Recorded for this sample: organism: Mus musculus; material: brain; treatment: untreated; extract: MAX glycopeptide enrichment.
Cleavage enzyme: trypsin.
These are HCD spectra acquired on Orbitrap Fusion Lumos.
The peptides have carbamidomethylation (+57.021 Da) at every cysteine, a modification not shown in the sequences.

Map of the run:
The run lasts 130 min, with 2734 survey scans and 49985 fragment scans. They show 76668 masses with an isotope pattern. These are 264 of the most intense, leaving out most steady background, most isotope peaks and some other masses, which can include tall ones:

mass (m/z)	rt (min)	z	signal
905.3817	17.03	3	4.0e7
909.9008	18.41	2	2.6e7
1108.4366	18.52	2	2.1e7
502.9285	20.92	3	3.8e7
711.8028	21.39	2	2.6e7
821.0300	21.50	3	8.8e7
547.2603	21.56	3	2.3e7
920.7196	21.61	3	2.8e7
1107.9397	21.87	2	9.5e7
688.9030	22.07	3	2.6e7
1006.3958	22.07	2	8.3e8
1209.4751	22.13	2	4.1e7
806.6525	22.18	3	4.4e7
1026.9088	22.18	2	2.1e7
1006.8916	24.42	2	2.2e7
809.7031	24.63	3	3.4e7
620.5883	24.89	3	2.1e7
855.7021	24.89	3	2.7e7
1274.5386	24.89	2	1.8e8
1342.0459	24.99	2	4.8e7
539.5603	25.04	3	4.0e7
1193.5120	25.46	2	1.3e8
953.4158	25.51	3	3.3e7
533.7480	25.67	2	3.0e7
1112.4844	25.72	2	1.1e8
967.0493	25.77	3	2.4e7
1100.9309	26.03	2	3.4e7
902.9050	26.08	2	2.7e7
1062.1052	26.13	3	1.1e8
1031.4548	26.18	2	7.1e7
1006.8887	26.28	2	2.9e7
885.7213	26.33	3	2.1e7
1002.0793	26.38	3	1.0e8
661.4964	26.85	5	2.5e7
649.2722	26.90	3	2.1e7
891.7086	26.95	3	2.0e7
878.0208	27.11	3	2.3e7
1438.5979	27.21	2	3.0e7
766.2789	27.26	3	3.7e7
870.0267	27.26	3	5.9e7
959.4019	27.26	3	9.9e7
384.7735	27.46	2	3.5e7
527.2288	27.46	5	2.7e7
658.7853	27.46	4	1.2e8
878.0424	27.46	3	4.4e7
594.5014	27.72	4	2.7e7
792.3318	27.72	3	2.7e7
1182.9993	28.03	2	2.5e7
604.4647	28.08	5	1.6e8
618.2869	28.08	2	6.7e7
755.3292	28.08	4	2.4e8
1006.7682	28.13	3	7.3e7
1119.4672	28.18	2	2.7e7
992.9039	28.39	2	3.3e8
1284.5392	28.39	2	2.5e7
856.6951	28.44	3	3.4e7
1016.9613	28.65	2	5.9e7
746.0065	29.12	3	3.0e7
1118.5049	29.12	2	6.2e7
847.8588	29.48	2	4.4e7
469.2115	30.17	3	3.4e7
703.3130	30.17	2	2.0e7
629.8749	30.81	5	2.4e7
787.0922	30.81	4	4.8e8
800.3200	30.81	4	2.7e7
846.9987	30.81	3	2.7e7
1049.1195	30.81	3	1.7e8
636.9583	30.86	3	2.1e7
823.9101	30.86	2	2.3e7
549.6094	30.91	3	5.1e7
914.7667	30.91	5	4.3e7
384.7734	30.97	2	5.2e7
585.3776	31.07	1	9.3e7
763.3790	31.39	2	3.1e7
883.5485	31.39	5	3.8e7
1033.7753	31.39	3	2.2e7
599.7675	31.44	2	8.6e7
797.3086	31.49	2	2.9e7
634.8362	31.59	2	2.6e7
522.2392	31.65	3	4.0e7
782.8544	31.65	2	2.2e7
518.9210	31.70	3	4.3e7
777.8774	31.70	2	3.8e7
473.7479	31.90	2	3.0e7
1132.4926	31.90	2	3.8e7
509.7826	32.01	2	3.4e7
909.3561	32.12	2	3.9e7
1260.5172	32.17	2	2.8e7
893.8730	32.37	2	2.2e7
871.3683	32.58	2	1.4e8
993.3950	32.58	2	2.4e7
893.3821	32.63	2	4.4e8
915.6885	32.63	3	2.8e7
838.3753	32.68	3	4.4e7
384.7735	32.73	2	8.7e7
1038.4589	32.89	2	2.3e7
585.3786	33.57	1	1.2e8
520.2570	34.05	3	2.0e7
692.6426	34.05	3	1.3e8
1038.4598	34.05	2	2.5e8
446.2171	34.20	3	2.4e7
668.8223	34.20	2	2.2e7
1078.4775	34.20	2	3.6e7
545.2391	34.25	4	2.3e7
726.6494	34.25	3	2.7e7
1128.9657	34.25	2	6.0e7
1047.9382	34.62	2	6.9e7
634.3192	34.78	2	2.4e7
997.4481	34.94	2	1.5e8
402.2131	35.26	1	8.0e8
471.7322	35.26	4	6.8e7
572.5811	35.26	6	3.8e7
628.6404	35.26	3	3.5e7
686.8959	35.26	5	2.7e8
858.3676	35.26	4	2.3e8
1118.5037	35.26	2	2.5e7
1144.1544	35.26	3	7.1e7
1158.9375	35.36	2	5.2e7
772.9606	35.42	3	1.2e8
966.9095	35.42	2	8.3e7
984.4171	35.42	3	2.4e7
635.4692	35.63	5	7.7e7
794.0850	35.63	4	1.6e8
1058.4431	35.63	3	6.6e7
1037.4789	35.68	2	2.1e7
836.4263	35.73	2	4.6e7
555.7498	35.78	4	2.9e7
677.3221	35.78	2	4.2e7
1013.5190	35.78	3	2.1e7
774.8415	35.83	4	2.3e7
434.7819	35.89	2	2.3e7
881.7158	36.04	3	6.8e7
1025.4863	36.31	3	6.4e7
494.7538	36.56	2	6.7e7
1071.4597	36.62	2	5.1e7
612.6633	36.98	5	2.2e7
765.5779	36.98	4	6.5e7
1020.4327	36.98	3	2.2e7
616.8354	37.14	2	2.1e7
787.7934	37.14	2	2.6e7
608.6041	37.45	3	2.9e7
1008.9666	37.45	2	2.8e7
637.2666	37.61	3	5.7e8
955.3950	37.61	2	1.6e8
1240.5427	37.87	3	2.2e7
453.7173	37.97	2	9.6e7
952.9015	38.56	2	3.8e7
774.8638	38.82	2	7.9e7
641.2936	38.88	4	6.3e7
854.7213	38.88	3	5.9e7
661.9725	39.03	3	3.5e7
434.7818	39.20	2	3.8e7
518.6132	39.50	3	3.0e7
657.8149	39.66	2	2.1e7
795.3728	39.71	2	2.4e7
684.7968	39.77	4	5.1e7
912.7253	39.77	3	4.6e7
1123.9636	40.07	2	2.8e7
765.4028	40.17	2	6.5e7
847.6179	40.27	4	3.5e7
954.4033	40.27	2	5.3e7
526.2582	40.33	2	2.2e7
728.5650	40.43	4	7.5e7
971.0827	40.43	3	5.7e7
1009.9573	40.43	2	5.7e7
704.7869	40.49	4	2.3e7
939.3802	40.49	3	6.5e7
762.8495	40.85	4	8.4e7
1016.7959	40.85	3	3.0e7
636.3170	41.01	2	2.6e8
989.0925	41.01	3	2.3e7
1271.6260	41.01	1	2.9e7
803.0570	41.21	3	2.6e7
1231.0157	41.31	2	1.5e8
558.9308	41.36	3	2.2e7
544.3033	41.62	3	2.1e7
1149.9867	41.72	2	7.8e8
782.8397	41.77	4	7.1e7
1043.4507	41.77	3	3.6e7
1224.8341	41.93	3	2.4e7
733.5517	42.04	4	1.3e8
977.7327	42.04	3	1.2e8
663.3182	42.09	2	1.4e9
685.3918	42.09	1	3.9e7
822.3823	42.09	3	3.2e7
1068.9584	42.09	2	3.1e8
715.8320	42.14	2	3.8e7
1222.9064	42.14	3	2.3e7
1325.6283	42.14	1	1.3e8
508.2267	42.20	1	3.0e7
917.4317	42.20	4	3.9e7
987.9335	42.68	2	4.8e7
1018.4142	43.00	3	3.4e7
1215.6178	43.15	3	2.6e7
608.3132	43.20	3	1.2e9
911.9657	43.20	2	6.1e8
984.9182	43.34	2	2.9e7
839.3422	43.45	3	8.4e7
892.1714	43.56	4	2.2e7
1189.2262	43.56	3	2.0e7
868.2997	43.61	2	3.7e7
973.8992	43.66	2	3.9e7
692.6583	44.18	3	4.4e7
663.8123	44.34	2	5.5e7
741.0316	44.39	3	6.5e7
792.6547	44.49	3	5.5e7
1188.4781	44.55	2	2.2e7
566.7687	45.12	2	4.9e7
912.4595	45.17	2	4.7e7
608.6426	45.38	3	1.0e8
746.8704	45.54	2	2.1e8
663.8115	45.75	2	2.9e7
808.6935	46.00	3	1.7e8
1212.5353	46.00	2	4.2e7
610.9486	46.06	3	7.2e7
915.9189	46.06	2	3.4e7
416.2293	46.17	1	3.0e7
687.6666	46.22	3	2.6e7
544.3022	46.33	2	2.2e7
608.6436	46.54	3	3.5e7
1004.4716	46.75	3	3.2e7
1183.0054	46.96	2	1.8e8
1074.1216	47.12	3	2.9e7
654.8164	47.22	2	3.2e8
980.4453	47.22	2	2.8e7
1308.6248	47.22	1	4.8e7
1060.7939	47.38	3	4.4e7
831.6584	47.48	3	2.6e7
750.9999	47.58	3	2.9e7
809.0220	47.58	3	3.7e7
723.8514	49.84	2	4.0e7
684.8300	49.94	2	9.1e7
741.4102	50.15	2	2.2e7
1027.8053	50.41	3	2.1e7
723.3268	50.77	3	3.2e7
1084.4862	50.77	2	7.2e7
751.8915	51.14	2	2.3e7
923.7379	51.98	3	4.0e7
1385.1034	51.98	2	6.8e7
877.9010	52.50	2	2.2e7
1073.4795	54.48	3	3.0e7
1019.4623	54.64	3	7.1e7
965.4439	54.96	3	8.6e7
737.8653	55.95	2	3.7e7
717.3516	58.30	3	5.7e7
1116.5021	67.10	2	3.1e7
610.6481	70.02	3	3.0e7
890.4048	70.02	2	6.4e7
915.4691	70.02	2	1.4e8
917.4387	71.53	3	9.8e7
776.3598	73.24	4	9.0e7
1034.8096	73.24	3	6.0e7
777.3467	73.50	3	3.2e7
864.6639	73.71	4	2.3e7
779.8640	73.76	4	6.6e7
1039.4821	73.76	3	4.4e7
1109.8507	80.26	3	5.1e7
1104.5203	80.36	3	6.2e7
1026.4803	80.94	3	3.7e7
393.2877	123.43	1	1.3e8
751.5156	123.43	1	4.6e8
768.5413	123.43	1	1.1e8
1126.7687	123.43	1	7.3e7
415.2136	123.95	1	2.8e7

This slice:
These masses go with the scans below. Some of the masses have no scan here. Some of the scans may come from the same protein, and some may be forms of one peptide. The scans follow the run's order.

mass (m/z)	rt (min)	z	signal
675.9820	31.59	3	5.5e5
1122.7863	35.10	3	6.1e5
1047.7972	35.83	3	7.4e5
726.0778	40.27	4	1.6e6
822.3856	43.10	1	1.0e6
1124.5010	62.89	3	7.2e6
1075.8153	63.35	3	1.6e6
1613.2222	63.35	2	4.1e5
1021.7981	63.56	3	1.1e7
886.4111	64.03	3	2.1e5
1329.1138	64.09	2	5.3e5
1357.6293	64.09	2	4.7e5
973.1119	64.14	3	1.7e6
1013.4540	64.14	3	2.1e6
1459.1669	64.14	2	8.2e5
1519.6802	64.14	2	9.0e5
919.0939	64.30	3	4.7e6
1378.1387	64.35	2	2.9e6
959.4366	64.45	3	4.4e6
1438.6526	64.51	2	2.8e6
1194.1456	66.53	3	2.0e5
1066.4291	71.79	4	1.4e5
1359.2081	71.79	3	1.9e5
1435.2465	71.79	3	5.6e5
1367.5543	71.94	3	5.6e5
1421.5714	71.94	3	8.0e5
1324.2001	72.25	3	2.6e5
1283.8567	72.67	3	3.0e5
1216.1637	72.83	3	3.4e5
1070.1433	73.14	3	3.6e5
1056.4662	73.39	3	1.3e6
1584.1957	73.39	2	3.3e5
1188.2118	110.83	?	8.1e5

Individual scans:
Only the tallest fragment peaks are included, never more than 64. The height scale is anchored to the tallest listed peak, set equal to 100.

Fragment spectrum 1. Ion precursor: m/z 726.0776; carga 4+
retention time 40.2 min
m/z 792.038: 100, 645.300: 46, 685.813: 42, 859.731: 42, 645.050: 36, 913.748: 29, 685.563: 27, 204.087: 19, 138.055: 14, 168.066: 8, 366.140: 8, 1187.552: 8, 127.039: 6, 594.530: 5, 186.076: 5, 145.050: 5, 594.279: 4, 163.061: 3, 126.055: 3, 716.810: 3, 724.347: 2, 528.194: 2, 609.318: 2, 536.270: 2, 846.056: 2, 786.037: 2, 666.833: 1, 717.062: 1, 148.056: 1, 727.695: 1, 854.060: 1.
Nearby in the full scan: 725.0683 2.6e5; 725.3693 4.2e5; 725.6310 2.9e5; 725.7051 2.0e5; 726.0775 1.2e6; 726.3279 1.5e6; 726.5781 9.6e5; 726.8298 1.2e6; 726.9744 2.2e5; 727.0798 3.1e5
Rank 1: unknown

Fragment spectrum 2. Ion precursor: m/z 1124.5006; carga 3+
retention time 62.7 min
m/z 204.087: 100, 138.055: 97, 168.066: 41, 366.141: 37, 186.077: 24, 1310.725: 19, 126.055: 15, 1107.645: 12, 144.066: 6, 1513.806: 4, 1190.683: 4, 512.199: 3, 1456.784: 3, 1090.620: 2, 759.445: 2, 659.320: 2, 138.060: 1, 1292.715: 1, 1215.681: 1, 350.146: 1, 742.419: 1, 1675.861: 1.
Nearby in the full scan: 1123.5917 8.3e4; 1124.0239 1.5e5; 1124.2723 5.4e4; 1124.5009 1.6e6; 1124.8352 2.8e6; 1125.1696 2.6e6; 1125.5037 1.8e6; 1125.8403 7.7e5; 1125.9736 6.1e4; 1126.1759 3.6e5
Rank 1: unidentified

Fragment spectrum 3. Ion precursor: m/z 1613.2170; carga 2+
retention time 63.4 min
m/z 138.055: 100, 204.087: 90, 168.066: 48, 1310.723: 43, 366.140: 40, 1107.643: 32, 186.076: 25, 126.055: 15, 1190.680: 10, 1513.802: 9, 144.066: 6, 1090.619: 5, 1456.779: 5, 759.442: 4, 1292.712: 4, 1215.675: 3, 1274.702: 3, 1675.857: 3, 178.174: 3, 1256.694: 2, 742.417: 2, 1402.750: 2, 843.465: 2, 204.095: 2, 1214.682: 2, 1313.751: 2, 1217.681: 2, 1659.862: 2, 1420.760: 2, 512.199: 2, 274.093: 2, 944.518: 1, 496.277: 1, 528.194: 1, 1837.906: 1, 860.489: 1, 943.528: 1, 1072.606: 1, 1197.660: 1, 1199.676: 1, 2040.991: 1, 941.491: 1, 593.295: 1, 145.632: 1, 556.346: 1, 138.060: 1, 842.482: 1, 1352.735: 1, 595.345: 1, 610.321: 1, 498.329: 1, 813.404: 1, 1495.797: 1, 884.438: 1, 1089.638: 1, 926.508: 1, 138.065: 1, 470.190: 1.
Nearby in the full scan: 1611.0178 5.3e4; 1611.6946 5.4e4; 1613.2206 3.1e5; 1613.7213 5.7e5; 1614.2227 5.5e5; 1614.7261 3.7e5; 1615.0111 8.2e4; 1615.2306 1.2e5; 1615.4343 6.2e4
Rank 1: VLTLANFTTK with an N-glycan of about 2118 Da, composition not settled
Conf.: 90%
Ion assignments: {"y4": 496.28, "y5": 610.32, "b5": 498.33, "b7": 759.44, "b8": 860.49, "y5-NH3": 593.30, "b6-NH3": 595.35, "b7-NH3": 742.42, "b8-H2O": 842.48, "b8-NH3": 843.47, "b9-H2O": 943.53, "b9-NH3": 944.52, "HexNAc fragment oxonium": 138.06, "HexNAc fragment oxonium": 144.07, "HexNAc-2H2O oxonium": 168.07, "HexNAc-H2O oxonium": 186.08, "HexNAc oxonium": 204.09, "HexHexNAc oxonium": 366.14, "HexHexNAcFuc oxonium": 512.20, "Hex2HexNAc oxonium": 528.19, "Y0": 1107.64, "Y1": 1310.72, "Y1+Fuc": 1456.78, "Y2": 1513.80, "Y2+Fuc": 1659.86, "Y3": 1675.86, "Y4": 1837.91}

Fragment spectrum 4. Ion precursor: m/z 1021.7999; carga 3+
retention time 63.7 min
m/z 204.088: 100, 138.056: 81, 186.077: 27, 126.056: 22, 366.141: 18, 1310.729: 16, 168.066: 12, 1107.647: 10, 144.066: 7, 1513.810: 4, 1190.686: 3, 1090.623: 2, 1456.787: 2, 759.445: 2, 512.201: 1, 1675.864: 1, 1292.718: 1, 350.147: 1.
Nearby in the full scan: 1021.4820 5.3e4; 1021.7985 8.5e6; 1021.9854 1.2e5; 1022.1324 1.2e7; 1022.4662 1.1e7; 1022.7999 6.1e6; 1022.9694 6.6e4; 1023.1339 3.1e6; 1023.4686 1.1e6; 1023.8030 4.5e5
Rank 1: none found

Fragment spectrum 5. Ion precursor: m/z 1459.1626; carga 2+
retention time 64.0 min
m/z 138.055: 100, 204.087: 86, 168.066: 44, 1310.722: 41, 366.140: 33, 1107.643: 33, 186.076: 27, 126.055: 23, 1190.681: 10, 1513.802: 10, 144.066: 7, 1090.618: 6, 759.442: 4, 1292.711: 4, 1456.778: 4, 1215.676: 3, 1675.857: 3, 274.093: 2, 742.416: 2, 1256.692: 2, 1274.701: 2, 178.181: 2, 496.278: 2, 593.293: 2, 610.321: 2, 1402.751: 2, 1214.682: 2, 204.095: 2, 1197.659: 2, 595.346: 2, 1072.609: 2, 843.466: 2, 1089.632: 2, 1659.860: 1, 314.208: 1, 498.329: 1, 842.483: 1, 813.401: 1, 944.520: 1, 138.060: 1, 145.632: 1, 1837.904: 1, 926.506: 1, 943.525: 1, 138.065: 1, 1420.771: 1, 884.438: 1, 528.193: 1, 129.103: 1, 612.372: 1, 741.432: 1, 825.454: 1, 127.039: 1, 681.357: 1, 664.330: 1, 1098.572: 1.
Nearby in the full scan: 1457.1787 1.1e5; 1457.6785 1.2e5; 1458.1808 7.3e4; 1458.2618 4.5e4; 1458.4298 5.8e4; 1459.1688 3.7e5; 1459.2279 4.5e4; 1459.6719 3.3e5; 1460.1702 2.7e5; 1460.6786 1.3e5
Rank 1: VLTLAN(+1809.67)FTTK
Conf.: 90%
Ion assignments: {"y4": 496.28, "y5": 610.32, "y6": 681.36, "b3": 314.21, "b5": 498.33, "b6": 612.37, "b7": 759.44, "y1-H2O": 129.10, "y5-NH3": 593.29, "y6-NH3": 664.33, "b6-NH3": 595.35, "b7-H2O": 741.43, "b7-NH3": 742.42, "b8-H2O": 842.48, "b8-NH3": 843.47, "b9-H2O": 943.53, "HexNAc fragment oxonium": 138.06, "HexNAc fragment oxonium": 144.07, "HexNAc-2H2O oxonium": 168.07, "HexNAc-H2O oxonium": 186.08, "HexNAc oxonium": 204.09, "HexHexNAc oxonium": 366.14, "Hex2HexNAc oxonium": 528.19, "Y0": 1107.64, "Y1": 1310.72, "Y1+Fuc": 1456.78, "Y2": 1513.80, "Y2+Fuc": 1659.86, "Y3": 1675.86, "Y4": 1837.90}

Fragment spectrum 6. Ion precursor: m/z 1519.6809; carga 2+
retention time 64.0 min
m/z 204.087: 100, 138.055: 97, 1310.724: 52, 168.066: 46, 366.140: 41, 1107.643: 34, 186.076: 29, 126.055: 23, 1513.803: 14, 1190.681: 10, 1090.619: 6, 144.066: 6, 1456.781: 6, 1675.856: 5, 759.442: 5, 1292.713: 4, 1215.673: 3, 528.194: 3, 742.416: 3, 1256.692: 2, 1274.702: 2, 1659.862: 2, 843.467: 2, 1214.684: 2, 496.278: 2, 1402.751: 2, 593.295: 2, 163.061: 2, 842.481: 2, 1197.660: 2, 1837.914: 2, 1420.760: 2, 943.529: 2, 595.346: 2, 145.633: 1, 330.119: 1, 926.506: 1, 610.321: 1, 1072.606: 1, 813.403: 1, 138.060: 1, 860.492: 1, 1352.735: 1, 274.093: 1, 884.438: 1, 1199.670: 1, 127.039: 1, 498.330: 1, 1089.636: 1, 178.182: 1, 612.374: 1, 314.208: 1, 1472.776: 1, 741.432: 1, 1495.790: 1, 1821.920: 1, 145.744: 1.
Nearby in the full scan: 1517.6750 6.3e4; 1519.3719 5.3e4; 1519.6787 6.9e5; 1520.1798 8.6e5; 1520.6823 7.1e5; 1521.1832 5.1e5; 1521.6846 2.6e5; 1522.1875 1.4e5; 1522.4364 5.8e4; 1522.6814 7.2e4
Rank 1: VLTLANFTTK, glycosylated (about 1931 Da of glycan, composition uncertain)
Conf.: 90%
Ion assignments: {"y4": 496.28, "y5": 610.32, "b3": 314.21, "b5": 498.33, "b6": 612.37, "b7": 759.44, "b8": 860.49, "y5-NH3": 593.30, "b6-NH3": 595.35, "b7-H2O": 741.43, "b7-NH3": 742.42, "b8-H2O": 842.48, "b8-NH3": 843.47, "b9-H2O": 943.53, "HexNAc fragment oxonium": 138.06, "HexNAc fragment oxonium": 144.07, "HexNAc-2H2O oxonium": 168.07, "HexNAc-H2O oxonium": 186.08, "HexNAc oxonium": 204.09, "HexHexNAc oxonium": 366.14, "Hex2HexNAc oxonium": 528.19, "Y0": 1107.64, "Y1": 1310.72, "Y1+Fuc": 1456.78, "Y2": 1513.80, "Y2+Fuc": 1659.86, "Y3": 1675.86, "Y4": 1837.91}

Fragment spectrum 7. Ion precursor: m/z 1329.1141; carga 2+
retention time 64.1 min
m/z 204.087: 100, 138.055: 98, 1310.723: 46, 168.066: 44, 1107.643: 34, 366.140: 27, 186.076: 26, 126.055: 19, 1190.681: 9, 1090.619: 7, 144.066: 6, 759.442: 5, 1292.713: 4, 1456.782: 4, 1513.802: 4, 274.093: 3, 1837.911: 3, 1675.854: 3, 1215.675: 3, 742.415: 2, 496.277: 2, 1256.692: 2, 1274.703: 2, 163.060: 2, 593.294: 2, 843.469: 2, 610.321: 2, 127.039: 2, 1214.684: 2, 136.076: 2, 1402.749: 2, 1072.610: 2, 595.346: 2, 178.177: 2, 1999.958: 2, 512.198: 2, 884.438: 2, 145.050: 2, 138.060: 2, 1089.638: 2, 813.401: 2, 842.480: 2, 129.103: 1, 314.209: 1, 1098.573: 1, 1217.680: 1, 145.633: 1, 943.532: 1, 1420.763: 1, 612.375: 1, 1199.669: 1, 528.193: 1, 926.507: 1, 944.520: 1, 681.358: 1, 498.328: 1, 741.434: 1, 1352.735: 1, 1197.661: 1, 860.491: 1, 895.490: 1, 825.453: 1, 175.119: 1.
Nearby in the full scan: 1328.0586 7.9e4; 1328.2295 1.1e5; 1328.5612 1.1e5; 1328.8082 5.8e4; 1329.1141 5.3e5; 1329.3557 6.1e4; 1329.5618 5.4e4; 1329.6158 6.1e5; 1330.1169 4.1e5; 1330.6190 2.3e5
Rank 1: VLTLANFTTK plus an N-glycan near 1550 Da; its composition is open
Conf.: 90%
Ion assignments: {"y4": 496.28, "y5": 610.32, "y6": 681.36, "y8": 895.49, "b3": 314.21, "b5": 498.33, "b6": 612.38, "b7": 759.44, "b8": 860.49, "y1-H2O": 129.10, "y5-NH3": 593.29, "b6-NH3": 595.35, "b7-H2O": 741.43, "b7-NH3": 742.42, "b8-H2O": 842.48, "b8-NH3": 843.47, "b9-H2O": 943.53, "b9-NH3": 944.52, "HexNAc fragment oxonium": 138.06, "HexNAc fragment oxonium": 144.07, "HexNAc-2H2O oxonium": 168.07, "HexNAc-H2O oxonium": 186.08, "HexNAc oxonium": 204.09, "HexHexNAc oxonium": 366.14, "HexHexNAcFuc oxonium": 512.20, "Hex2HexNAc oxonium": 528.19, "Y0": 1107.64, "Y1": 1310.72, "Y1+Fuc": 1456.78, "Y2": 1513.80, "Y3": 1675.85, "Y4": 1837.91, "Y5": 1999.96}

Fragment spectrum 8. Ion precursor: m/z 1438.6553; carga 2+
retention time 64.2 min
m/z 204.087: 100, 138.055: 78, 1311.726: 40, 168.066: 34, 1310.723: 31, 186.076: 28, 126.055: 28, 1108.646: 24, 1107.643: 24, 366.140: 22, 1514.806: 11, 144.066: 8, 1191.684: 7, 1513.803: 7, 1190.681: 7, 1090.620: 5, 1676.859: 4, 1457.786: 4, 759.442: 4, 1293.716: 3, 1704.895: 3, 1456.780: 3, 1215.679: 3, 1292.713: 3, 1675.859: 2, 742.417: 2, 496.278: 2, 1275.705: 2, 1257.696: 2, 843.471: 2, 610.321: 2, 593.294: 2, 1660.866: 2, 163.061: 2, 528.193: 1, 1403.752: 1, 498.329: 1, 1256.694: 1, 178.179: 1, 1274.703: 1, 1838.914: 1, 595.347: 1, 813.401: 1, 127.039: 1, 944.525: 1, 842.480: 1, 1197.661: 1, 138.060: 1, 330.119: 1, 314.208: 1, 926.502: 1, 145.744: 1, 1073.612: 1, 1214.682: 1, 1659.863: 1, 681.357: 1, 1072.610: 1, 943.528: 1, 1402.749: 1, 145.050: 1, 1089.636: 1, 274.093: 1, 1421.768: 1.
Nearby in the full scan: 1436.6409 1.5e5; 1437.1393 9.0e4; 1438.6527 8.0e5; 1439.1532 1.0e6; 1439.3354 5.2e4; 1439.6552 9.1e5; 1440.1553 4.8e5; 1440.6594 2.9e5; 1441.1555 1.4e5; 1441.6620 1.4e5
Rank 1: VLTLANFTTK plus an N-glycan near 1769 Da; its composition is open
Conf.: 90%
Ion assignments: {"y4": 496.28, "y5": 610.32, "y6": 681.36, "b3": 314.21, "b5": 498.33, "b7": 759.44, "y5-NH3": 593.29, "b6-NH3": 595.35, "b7-NH3": 742.42, "b8-H2O": 842.48, "b8-NH3": 843.47, "b9-H2O": 943.53, "HexNAc fragment oxonium": 138.06, "HexNAc fragment oxonium": 144.07, "HexNAc-2H2O oxonium": 168.07, "HexNAc-H2O oxonium": 186.08, "HexNAc oxonium": 204.09, "HexHexNAc oxonium": 366.14, "Hex2HexNAc oxonium": 528.19, "Y0": 1107.64, "Y1": 1310.72, "Y1+Fuc": 1456.78, "Y2": 1513.80, "Y2+Fuc": 1659.86, "Y3": 1675.86, "b9-H2O isotope": 944.53, "Y0 isotope": 1108.65, "Y1 isotope": 1311.73, "Y1+Fuc isotope": 1457.79, "Y2 isotope": 1514.81, "Y2+Fuc isotope": 1660.87, "Y3 isotope": 1676.86}

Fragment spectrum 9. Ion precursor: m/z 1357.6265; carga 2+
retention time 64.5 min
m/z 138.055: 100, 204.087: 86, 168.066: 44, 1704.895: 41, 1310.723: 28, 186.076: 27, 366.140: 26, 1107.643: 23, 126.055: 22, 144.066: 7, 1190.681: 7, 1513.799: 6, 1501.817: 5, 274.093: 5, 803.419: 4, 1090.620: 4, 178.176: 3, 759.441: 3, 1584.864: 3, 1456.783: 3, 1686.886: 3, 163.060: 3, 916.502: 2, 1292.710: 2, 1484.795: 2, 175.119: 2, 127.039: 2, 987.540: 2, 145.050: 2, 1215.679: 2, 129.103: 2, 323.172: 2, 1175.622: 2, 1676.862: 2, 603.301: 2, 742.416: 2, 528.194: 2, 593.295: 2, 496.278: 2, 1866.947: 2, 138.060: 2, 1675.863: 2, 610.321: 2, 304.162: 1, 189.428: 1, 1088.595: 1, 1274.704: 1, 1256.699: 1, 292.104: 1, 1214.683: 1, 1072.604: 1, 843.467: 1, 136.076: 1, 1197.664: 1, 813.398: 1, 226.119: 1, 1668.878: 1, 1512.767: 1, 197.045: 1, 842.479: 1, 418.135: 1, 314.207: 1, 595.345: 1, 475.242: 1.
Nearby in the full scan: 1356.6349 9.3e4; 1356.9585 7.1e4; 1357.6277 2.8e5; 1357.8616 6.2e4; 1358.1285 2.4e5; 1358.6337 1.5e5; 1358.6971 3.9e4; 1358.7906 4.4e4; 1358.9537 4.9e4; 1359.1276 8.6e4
Rank 1: VLTLANFTTK carrying about 1607 Da of N-glycan of unsettled composition
Conf.: 90%
Ion assignments: {"y4": 496.28, "y5": 610.32, "b3": 314.21, "b7": 759.44, "y1-H2O": 129.10, "y5-NH3": 593.30, "b6-NH3": 595.35, "b7-NH3": 742.42, "b8-H2O": 842.48, "b8-NH3": 843.47, "HexNAc fragment oxonium": 138.06, "HexNAc fragment oxonium": 144.07, "HexNAc-2H2O oxonium": 168.07, "HexNAc-H2O oxonium": 186.08, "HexNAc oxonium": 204.09, "HexHexNAc oxonium": 366.14, "Hex2HexNAc oxonium": 528.19, "Y0": 1107.64, "Y1": 1310.72, "Y1+Fuc": 1456.78, "Y2": 1513.80, "Y3": 1675.86, "Y3 isotope": 1676.86}

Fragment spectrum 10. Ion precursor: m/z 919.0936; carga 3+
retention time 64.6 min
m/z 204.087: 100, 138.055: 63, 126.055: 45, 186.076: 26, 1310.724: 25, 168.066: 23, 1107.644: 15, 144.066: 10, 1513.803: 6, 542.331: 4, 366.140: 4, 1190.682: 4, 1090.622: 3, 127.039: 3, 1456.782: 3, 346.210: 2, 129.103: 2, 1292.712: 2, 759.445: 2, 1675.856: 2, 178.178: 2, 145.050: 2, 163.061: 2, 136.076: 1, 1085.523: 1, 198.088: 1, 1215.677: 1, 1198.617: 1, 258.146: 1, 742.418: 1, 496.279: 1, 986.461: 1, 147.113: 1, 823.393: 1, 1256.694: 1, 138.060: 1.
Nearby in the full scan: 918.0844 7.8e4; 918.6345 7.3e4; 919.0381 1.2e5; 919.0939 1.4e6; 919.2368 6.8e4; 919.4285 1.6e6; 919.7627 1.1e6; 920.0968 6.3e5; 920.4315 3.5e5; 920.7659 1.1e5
Rank 1: VLTLAN(+1647.61)FTTK
Conf.: 90%
Ion assignments: {"y1": 147.11, "y4": 496.28, "b7": 759.45, "y1-H2O": 129.10, "b7-NH3": 742.42, "HexNAc fragment oxonium": 138.06, "HexNAc fragment oxonium": 144.07, "HexNAc-2H2O oxonium": 168.07, "HexNAc-H2O oxonium": 186.08, "HexNAc oxonium": 204.09, "HexHexNAc oxonium": 366.14, "Y0": 1107.64, "Y1": 1310.72, "Y1+Fuc": 1456.78, "Y2": 1513.80, "Y3": 1675.86}

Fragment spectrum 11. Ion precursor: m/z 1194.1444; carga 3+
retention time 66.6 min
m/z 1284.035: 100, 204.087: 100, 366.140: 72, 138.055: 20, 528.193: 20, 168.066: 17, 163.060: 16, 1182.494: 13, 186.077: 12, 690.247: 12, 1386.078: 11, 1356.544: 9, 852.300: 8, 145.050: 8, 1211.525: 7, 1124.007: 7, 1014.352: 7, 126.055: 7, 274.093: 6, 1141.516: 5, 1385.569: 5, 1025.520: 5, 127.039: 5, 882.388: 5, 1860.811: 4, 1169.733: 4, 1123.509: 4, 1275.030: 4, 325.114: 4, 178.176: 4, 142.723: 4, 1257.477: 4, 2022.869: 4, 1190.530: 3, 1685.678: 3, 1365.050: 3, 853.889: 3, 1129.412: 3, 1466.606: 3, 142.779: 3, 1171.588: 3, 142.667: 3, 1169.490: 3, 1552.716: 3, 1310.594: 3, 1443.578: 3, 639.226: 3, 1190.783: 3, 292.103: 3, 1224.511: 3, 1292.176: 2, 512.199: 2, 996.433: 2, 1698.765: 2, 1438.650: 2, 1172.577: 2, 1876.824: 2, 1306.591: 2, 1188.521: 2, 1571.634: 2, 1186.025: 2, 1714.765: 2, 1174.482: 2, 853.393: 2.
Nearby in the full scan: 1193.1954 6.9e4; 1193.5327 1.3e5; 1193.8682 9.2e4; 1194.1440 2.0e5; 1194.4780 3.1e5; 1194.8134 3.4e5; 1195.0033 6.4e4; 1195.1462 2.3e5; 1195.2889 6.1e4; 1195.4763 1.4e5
Rank 1: DEGDYFCELQVSGANPM(+15.99)SSNK plus an N-glycan near 1216 Da; its composition is open
Conf.: 90%
Ion assignments: {"b9": 1129.41, "b10": 1257.48, "b11": 1356.54, "b12": 1443.58, "b14": 1571.63, "b15": 1685.68, "HexNAc fragment oxonium": 138.06, "HexNAc-2H2O oxonium": 168.07, "HexNAc-H2O oxonium": 186.08, "HexNAc oxonium": 204.09, "HexHexNAc oxonium": 366.14, "Hex2HexNAc oxonium": 528.19, "Y0²⁺": 1182.49, "Y1²⁺": 1284.04, "Y2²⁺": 1385.57, "Y3²⁺": 1466.61, "Y2²⁺ isotope": 1386.08}

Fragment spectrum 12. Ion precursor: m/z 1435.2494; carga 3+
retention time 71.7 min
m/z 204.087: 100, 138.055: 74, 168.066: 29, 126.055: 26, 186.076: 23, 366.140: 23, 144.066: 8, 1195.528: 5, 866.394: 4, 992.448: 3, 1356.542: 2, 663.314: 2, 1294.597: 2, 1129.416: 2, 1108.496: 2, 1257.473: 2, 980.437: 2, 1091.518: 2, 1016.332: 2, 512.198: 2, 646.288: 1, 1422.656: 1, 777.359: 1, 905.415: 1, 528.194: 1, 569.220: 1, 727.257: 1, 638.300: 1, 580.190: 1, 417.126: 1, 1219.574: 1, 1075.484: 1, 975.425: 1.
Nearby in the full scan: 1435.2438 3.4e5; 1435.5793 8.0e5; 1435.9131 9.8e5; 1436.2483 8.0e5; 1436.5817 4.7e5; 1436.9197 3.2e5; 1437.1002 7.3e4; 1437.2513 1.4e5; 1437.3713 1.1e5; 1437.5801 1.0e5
Rank 1: not identified

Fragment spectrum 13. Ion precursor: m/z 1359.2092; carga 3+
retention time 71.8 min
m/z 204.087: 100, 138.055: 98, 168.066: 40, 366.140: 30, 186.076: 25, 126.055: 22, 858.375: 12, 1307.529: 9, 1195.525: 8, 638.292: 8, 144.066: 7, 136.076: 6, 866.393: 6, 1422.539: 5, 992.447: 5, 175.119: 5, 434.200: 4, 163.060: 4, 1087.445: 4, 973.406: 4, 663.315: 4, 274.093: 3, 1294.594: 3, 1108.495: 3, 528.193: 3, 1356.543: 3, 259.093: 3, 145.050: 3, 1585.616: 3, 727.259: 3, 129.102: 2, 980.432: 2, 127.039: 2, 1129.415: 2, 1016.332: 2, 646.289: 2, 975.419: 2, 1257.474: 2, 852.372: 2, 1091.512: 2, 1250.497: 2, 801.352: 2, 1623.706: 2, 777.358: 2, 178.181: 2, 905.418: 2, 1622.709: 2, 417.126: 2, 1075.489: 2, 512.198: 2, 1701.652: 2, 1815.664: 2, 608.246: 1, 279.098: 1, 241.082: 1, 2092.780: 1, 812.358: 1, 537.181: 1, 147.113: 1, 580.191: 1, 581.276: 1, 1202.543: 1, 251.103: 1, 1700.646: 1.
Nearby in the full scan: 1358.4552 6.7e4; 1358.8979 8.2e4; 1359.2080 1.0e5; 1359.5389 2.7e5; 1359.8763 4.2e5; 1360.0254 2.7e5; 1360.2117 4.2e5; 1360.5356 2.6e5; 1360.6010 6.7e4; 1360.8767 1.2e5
Rank 1: unassigned

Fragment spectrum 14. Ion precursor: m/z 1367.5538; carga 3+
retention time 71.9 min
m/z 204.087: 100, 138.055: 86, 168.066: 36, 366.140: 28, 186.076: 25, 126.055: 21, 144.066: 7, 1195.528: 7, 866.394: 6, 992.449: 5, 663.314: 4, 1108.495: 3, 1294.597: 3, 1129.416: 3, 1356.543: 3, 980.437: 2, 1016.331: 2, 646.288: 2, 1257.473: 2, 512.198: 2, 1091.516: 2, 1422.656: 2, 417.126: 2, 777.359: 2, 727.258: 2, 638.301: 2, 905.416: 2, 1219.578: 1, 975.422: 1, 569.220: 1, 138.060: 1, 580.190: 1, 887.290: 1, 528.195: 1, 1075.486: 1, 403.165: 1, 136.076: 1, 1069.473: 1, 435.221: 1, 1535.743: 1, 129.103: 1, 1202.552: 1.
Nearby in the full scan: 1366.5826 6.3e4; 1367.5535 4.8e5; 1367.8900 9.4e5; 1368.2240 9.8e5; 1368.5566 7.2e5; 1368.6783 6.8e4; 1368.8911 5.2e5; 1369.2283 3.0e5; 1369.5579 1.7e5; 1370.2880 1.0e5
Rank 1: not identified

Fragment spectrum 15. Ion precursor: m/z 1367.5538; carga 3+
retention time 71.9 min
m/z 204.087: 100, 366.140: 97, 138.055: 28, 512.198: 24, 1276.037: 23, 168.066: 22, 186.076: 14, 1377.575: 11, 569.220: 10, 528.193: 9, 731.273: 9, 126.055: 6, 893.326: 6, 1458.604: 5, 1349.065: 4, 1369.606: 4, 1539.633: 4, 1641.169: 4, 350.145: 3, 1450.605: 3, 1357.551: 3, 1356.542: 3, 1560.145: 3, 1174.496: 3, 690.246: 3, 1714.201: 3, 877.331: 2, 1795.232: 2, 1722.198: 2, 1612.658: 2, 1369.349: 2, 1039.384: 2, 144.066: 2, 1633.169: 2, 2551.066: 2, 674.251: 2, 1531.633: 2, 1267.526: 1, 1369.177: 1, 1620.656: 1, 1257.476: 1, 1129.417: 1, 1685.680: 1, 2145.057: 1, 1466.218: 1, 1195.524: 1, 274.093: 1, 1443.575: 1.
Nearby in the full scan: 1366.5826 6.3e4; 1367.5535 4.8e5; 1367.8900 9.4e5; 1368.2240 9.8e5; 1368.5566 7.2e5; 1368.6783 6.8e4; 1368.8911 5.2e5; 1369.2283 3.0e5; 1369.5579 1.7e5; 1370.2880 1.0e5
Rank 1: unknown

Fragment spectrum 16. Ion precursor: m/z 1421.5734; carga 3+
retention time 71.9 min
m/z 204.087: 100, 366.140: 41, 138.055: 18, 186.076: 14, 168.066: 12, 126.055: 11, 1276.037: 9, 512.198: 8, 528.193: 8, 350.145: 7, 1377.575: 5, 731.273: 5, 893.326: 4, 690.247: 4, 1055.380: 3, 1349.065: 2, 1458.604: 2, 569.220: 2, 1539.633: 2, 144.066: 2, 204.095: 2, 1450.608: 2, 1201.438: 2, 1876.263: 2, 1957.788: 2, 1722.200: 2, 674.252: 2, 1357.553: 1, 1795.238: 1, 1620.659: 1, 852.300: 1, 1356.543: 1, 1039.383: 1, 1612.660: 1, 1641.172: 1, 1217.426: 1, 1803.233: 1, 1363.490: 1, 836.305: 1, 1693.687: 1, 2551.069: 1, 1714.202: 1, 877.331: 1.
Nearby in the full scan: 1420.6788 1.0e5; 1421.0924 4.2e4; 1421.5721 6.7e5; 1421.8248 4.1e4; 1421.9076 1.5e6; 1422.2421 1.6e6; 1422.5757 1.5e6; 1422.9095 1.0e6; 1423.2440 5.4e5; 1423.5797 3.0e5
Rank 1: unidentified

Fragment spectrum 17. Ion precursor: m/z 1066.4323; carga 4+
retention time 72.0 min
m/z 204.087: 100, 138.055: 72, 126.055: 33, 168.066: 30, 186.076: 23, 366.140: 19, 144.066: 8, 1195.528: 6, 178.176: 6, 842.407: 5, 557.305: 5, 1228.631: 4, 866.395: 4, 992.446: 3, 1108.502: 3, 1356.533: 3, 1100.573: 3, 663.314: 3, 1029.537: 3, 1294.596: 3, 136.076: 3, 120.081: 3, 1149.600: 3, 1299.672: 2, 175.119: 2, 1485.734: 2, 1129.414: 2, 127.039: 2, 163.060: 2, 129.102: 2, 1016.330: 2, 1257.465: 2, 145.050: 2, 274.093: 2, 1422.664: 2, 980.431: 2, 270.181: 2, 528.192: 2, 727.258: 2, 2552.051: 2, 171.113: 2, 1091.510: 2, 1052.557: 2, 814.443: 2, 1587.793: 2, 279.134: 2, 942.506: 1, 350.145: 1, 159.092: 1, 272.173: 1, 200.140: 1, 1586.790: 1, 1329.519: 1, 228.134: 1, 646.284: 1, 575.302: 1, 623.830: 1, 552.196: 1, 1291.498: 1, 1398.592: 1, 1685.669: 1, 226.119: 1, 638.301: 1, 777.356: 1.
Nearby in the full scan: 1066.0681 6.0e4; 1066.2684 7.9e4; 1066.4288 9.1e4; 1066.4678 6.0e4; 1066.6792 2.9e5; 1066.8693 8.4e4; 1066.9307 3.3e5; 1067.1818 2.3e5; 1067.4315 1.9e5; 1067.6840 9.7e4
Rank 1: no confident match

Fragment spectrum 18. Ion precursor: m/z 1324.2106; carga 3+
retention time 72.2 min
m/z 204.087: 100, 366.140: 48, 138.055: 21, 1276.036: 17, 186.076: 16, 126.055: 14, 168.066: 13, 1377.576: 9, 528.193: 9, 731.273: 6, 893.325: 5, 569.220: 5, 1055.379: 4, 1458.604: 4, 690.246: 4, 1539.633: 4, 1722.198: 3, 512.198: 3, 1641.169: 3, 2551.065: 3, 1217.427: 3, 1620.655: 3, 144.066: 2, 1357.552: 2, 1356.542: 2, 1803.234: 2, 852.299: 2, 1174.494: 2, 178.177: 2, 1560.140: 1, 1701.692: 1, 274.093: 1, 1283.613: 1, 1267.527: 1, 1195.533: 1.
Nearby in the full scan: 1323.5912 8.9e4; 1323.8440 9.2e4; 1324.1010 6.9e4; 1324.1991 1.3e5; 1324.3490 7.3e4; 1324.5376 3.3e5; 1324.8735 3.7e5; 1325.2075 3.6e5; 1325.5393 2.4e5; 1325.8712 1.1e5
Rank 1: no reliable match

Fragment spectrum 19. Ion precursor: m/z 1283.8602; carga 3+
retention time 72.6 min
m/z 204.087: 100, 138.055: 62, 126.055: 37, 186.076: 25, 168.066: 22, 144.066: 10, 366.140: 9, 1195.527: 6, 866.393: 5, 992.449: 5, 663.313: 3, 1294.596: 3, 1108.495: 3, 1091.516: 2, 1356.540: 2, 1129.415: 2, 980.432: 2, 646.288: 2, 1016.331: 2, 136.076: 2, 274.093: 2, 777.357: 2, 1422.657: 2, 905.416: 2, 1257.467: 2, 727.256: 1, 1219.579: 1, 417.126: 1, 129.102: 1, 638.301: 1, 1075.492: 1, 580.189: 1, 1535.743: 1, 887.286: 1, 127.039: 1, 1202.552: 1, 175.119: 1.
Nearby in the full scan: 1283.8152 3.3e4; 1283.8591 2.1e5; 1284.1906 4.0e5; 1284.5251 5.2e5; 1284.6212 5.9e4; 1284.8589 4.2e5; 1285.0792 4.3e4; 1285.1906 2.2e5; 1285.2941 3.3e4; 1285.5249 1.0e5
Rank 1: no confident match

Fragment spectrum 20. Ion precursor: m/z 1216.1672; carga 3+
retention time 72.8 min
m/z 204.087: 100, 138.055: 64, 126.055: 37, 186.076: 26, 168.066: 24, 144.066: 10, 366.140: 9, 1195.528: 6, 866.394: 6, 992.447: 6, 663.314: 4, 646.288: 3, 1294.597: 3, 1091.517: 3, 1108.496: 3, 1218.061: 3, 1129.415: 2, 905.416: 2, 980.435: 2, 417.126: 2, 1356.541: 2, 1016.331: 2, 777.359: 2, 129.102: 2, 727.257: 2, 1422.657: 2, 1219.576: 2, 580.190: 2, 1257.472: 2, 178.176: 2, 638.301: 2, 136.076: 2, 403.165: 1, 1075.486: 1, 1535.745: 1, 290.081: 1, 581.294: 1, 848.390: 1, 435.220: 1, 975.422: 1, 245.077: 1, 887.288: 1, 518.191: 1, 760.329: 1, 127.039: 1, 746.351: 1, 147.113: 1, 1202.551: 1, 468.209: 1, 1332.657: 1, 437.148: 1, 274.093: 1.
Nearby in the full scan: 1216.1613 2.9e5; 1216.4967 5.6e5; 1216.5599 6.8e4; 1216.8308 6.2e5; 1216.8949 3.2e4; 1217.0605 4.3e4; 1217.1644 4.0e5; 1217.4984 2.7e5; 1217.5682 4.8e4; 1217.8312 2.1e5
Rank 1: no reliable match

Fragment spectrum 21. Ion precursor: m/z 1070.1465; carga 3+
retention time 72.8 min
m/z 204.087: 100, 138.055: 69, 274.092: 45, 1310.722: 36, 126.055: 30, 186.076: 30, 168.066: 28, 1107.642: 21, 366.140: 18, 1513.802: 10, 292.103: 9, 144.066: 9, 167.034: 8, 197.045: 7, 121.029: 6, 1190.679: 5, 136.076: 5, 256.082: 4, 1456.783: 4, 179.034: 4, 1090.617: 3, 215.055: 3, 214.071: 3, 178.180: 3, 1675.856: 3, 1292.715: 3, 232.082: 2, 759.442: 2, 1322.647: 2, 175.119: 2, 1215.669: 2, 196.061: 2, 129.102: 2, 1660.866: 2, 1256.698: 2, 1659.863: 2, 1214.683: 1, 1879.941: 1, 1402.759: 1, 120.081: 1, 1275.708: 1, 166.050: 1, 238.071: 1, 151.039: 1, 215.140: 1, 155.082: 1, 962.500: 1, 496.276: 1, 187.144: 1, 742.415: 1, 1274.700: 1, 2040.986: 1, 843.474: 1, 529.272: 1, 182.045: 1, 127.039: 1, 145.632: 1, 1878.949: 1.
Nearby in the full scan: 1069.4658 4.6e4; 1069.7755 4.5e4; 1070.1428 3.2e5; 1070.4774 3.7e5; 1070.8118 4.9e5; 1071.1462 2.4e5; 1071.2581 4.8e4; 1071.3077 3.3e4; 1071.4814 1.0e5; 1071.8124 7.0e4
Rank 1: VLTLANFTTK with an N-glycan of about 2101 Da, composition not settled
Conf.: 90%
Ion assignments: {"y4": 496.28, "b7": 759.44, "y1-H2O": 129.10, "b7-NH3": 742.42, "b8-NH3": 843.47, "HexNAc fragment oxonium": 138.06, "HexNAc fragment oxonium": 144.07, "HexNAc-2H2O oxonium": 168.07, "HexNAc-H2O oxonium": 186.08, "HexNAc oxonium": 204.09, "NeuAc-H2O oxonium": 274.09, "NeuAc oxonium": 292.10, "HexHexNAc oxonium": 366.14, "Y0": 1107.64, "Y1": 1310.72, "Y1+Fuc": 1456.78, "Y2": 1513.80, "Y2+Fuc": 1659.86, "Y3": 1675.86, "int. LT-CO": 187.14, "int. LT": 215.14, "imm(F)": 120.08, "Y2+Fuc isotope": 1660.87}

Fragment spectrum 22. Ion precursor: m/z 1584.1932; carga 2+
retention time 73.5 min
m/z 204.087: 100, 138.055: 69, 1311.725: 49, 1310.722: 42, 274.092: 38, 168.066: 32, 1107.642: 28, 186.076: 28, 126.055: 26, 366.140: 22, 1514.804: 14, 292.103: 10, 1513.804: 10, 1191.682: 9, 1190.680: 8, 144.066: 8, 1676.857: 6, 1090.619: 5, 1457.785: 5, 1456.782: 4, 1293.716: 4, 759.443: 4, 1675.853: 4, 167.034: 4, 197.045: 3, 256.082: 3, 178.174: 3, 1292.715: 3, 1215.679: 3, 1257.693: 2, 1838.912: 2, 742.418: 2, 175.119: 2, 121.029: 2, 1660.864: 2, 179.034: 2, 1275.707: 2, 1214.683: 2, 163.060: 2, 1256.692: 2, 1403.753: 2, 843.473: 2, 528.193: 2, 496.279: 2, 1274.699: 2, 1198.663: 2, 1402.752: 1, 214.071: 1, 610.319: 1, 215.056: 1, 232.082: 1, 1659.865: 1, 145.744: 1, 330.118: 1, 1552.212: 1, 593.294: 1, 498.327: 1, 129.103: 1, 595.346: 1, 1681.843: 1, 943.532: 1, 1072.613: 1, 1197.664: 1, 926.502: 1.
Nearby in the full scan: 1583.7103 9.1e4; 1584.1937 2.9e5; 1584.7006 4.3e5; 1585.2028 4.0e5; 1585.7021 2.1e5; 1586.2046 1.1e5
Rank 1: VLTLAN(+2059.73)FTTK
Conf.: 90%
Ion assignments: {"y4": 496.28, "y5": 610.32, "b5": 498.33, "b7": 759.44, "y1-H2O": 129.10, "y5-NH3": 593.29, "b6-NH3": 595.35, "b7-NH3": 742.42, "b8-NH3": 843.47, "b9-H2O": 943.53, "HexNAc fragment oxonium": 138.06, "HexNAc fragment oxonium": 144.07, "HexNAc-2H2O oxonium": 168.07, "HexNAc-H2O oxonium": 186.08, "HexNAc oxonium": 204.09, "NeuAc-H2O oxonium": 274.09, "NeuAc oxonium": 292.10, "HexHexNAc oxonium": 366.14, "Hex2HexNAc oxonium": 528.19, "Y0": 1107.64, "Y1": 1310.72, "Y1+Fuc": 1456.78, "Y2": 1513.80, "Y2+Fuc": 1659.87, "Y3": 1675.85, "Y1 isotope": 1311.73, "Y1+Fuc isotope": 1457.79, "Y2 isotope": 1514.80, "Y2+Fuc isotope": 1660.86, "Y3 isotope": 1676.86}

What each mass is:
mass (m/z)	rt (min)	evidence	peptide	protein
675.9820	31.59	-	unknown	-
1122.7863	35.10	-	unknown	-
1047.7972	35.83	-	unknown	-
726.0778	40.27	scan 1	unknown	-
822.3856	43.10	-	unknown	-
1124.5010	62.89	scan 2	unknown	-
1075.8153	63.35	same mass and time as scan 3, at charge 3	VLTLANFTTK with an N-glycan of about 2118 Da, composition not settled	Thy1
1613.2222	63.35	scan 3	VLTLANFTTK carrying about 2118 Da of N-glycan of unsettled composition	Thy1
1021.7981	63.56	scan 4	unknown	-
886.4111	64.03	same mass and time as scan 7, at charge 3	VLTLANFTTK carrying about 1550 Da of N-glycan of unsettled composition	Thy1
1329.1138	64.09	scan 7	VLTLANFTTK plus an N-glycan near 1550 Da; its composition is open	Thy1
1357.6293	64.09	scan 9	VLTLANFTTK plus an N-glycan near 1607 Da; its composition is open	Thy1
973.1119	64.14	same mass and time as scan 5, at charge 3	VLTLAN(+1809.67)FTTK	Thy1
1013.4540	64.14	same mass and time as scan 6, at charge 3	VLTLANFTTK with an N-glycan of about 1931 Da, composition not settled	Thy1
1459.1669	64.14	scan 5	VLTLAN(+1809.67)FTTK	Thy1
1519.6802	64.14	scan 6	VLTLANFTTK with an N-glycan of about 1931 Da, composition not settled	Thy1
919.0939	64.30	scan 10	VLTLAN(+1647.61)FTTK	Thy1
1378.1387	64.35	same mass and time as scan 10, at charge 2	VLTLAN(+1647.61)FTTK	Thy1
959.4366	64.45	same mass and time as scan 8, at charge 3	VLTLANFTTK carrying about 1769 Da of N-glycan of unsettled composition	Thy1
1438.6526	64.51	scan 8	VLTLANFTTK, glycosylated (about 1769 Da of glycan, composition uncertain)	Thy1
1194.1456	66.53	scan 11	DEGDYFCELQVSGANPM(+15.99)SSNK plus an N-glycan near 1216 Da; its composition is open	Thy1
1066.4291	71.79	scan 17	unknown	-
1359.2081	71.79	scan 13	unknown	-
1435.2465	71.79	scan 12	unknown	-
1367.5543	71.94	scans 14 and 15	unknown	-
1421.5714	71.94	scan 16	unknown	-
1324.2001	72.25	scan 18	unknown	-
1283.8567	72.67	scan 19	unknown	-
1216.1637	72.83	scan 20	unknown	-
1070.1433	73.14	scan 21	VLTLANFTTK plus an N-glycan near 2101 Da; its composition is open	Thy1
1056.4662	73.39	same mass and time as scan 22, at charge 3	VLTLAN(+2059.73)FTTK	Thy1
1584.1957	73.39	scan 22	VLTLAN(+2059.73)FTTK	Thy1
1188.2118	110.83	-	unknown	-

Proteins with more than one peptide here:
- Scans 3, 5, 6, 7, 8, 9, 10, 11, 21 and 22: 2 peptides of Thy-1 membrane glycoprotein (Thy1, P01831). These scans cover residues 89-119 of its 162 residues.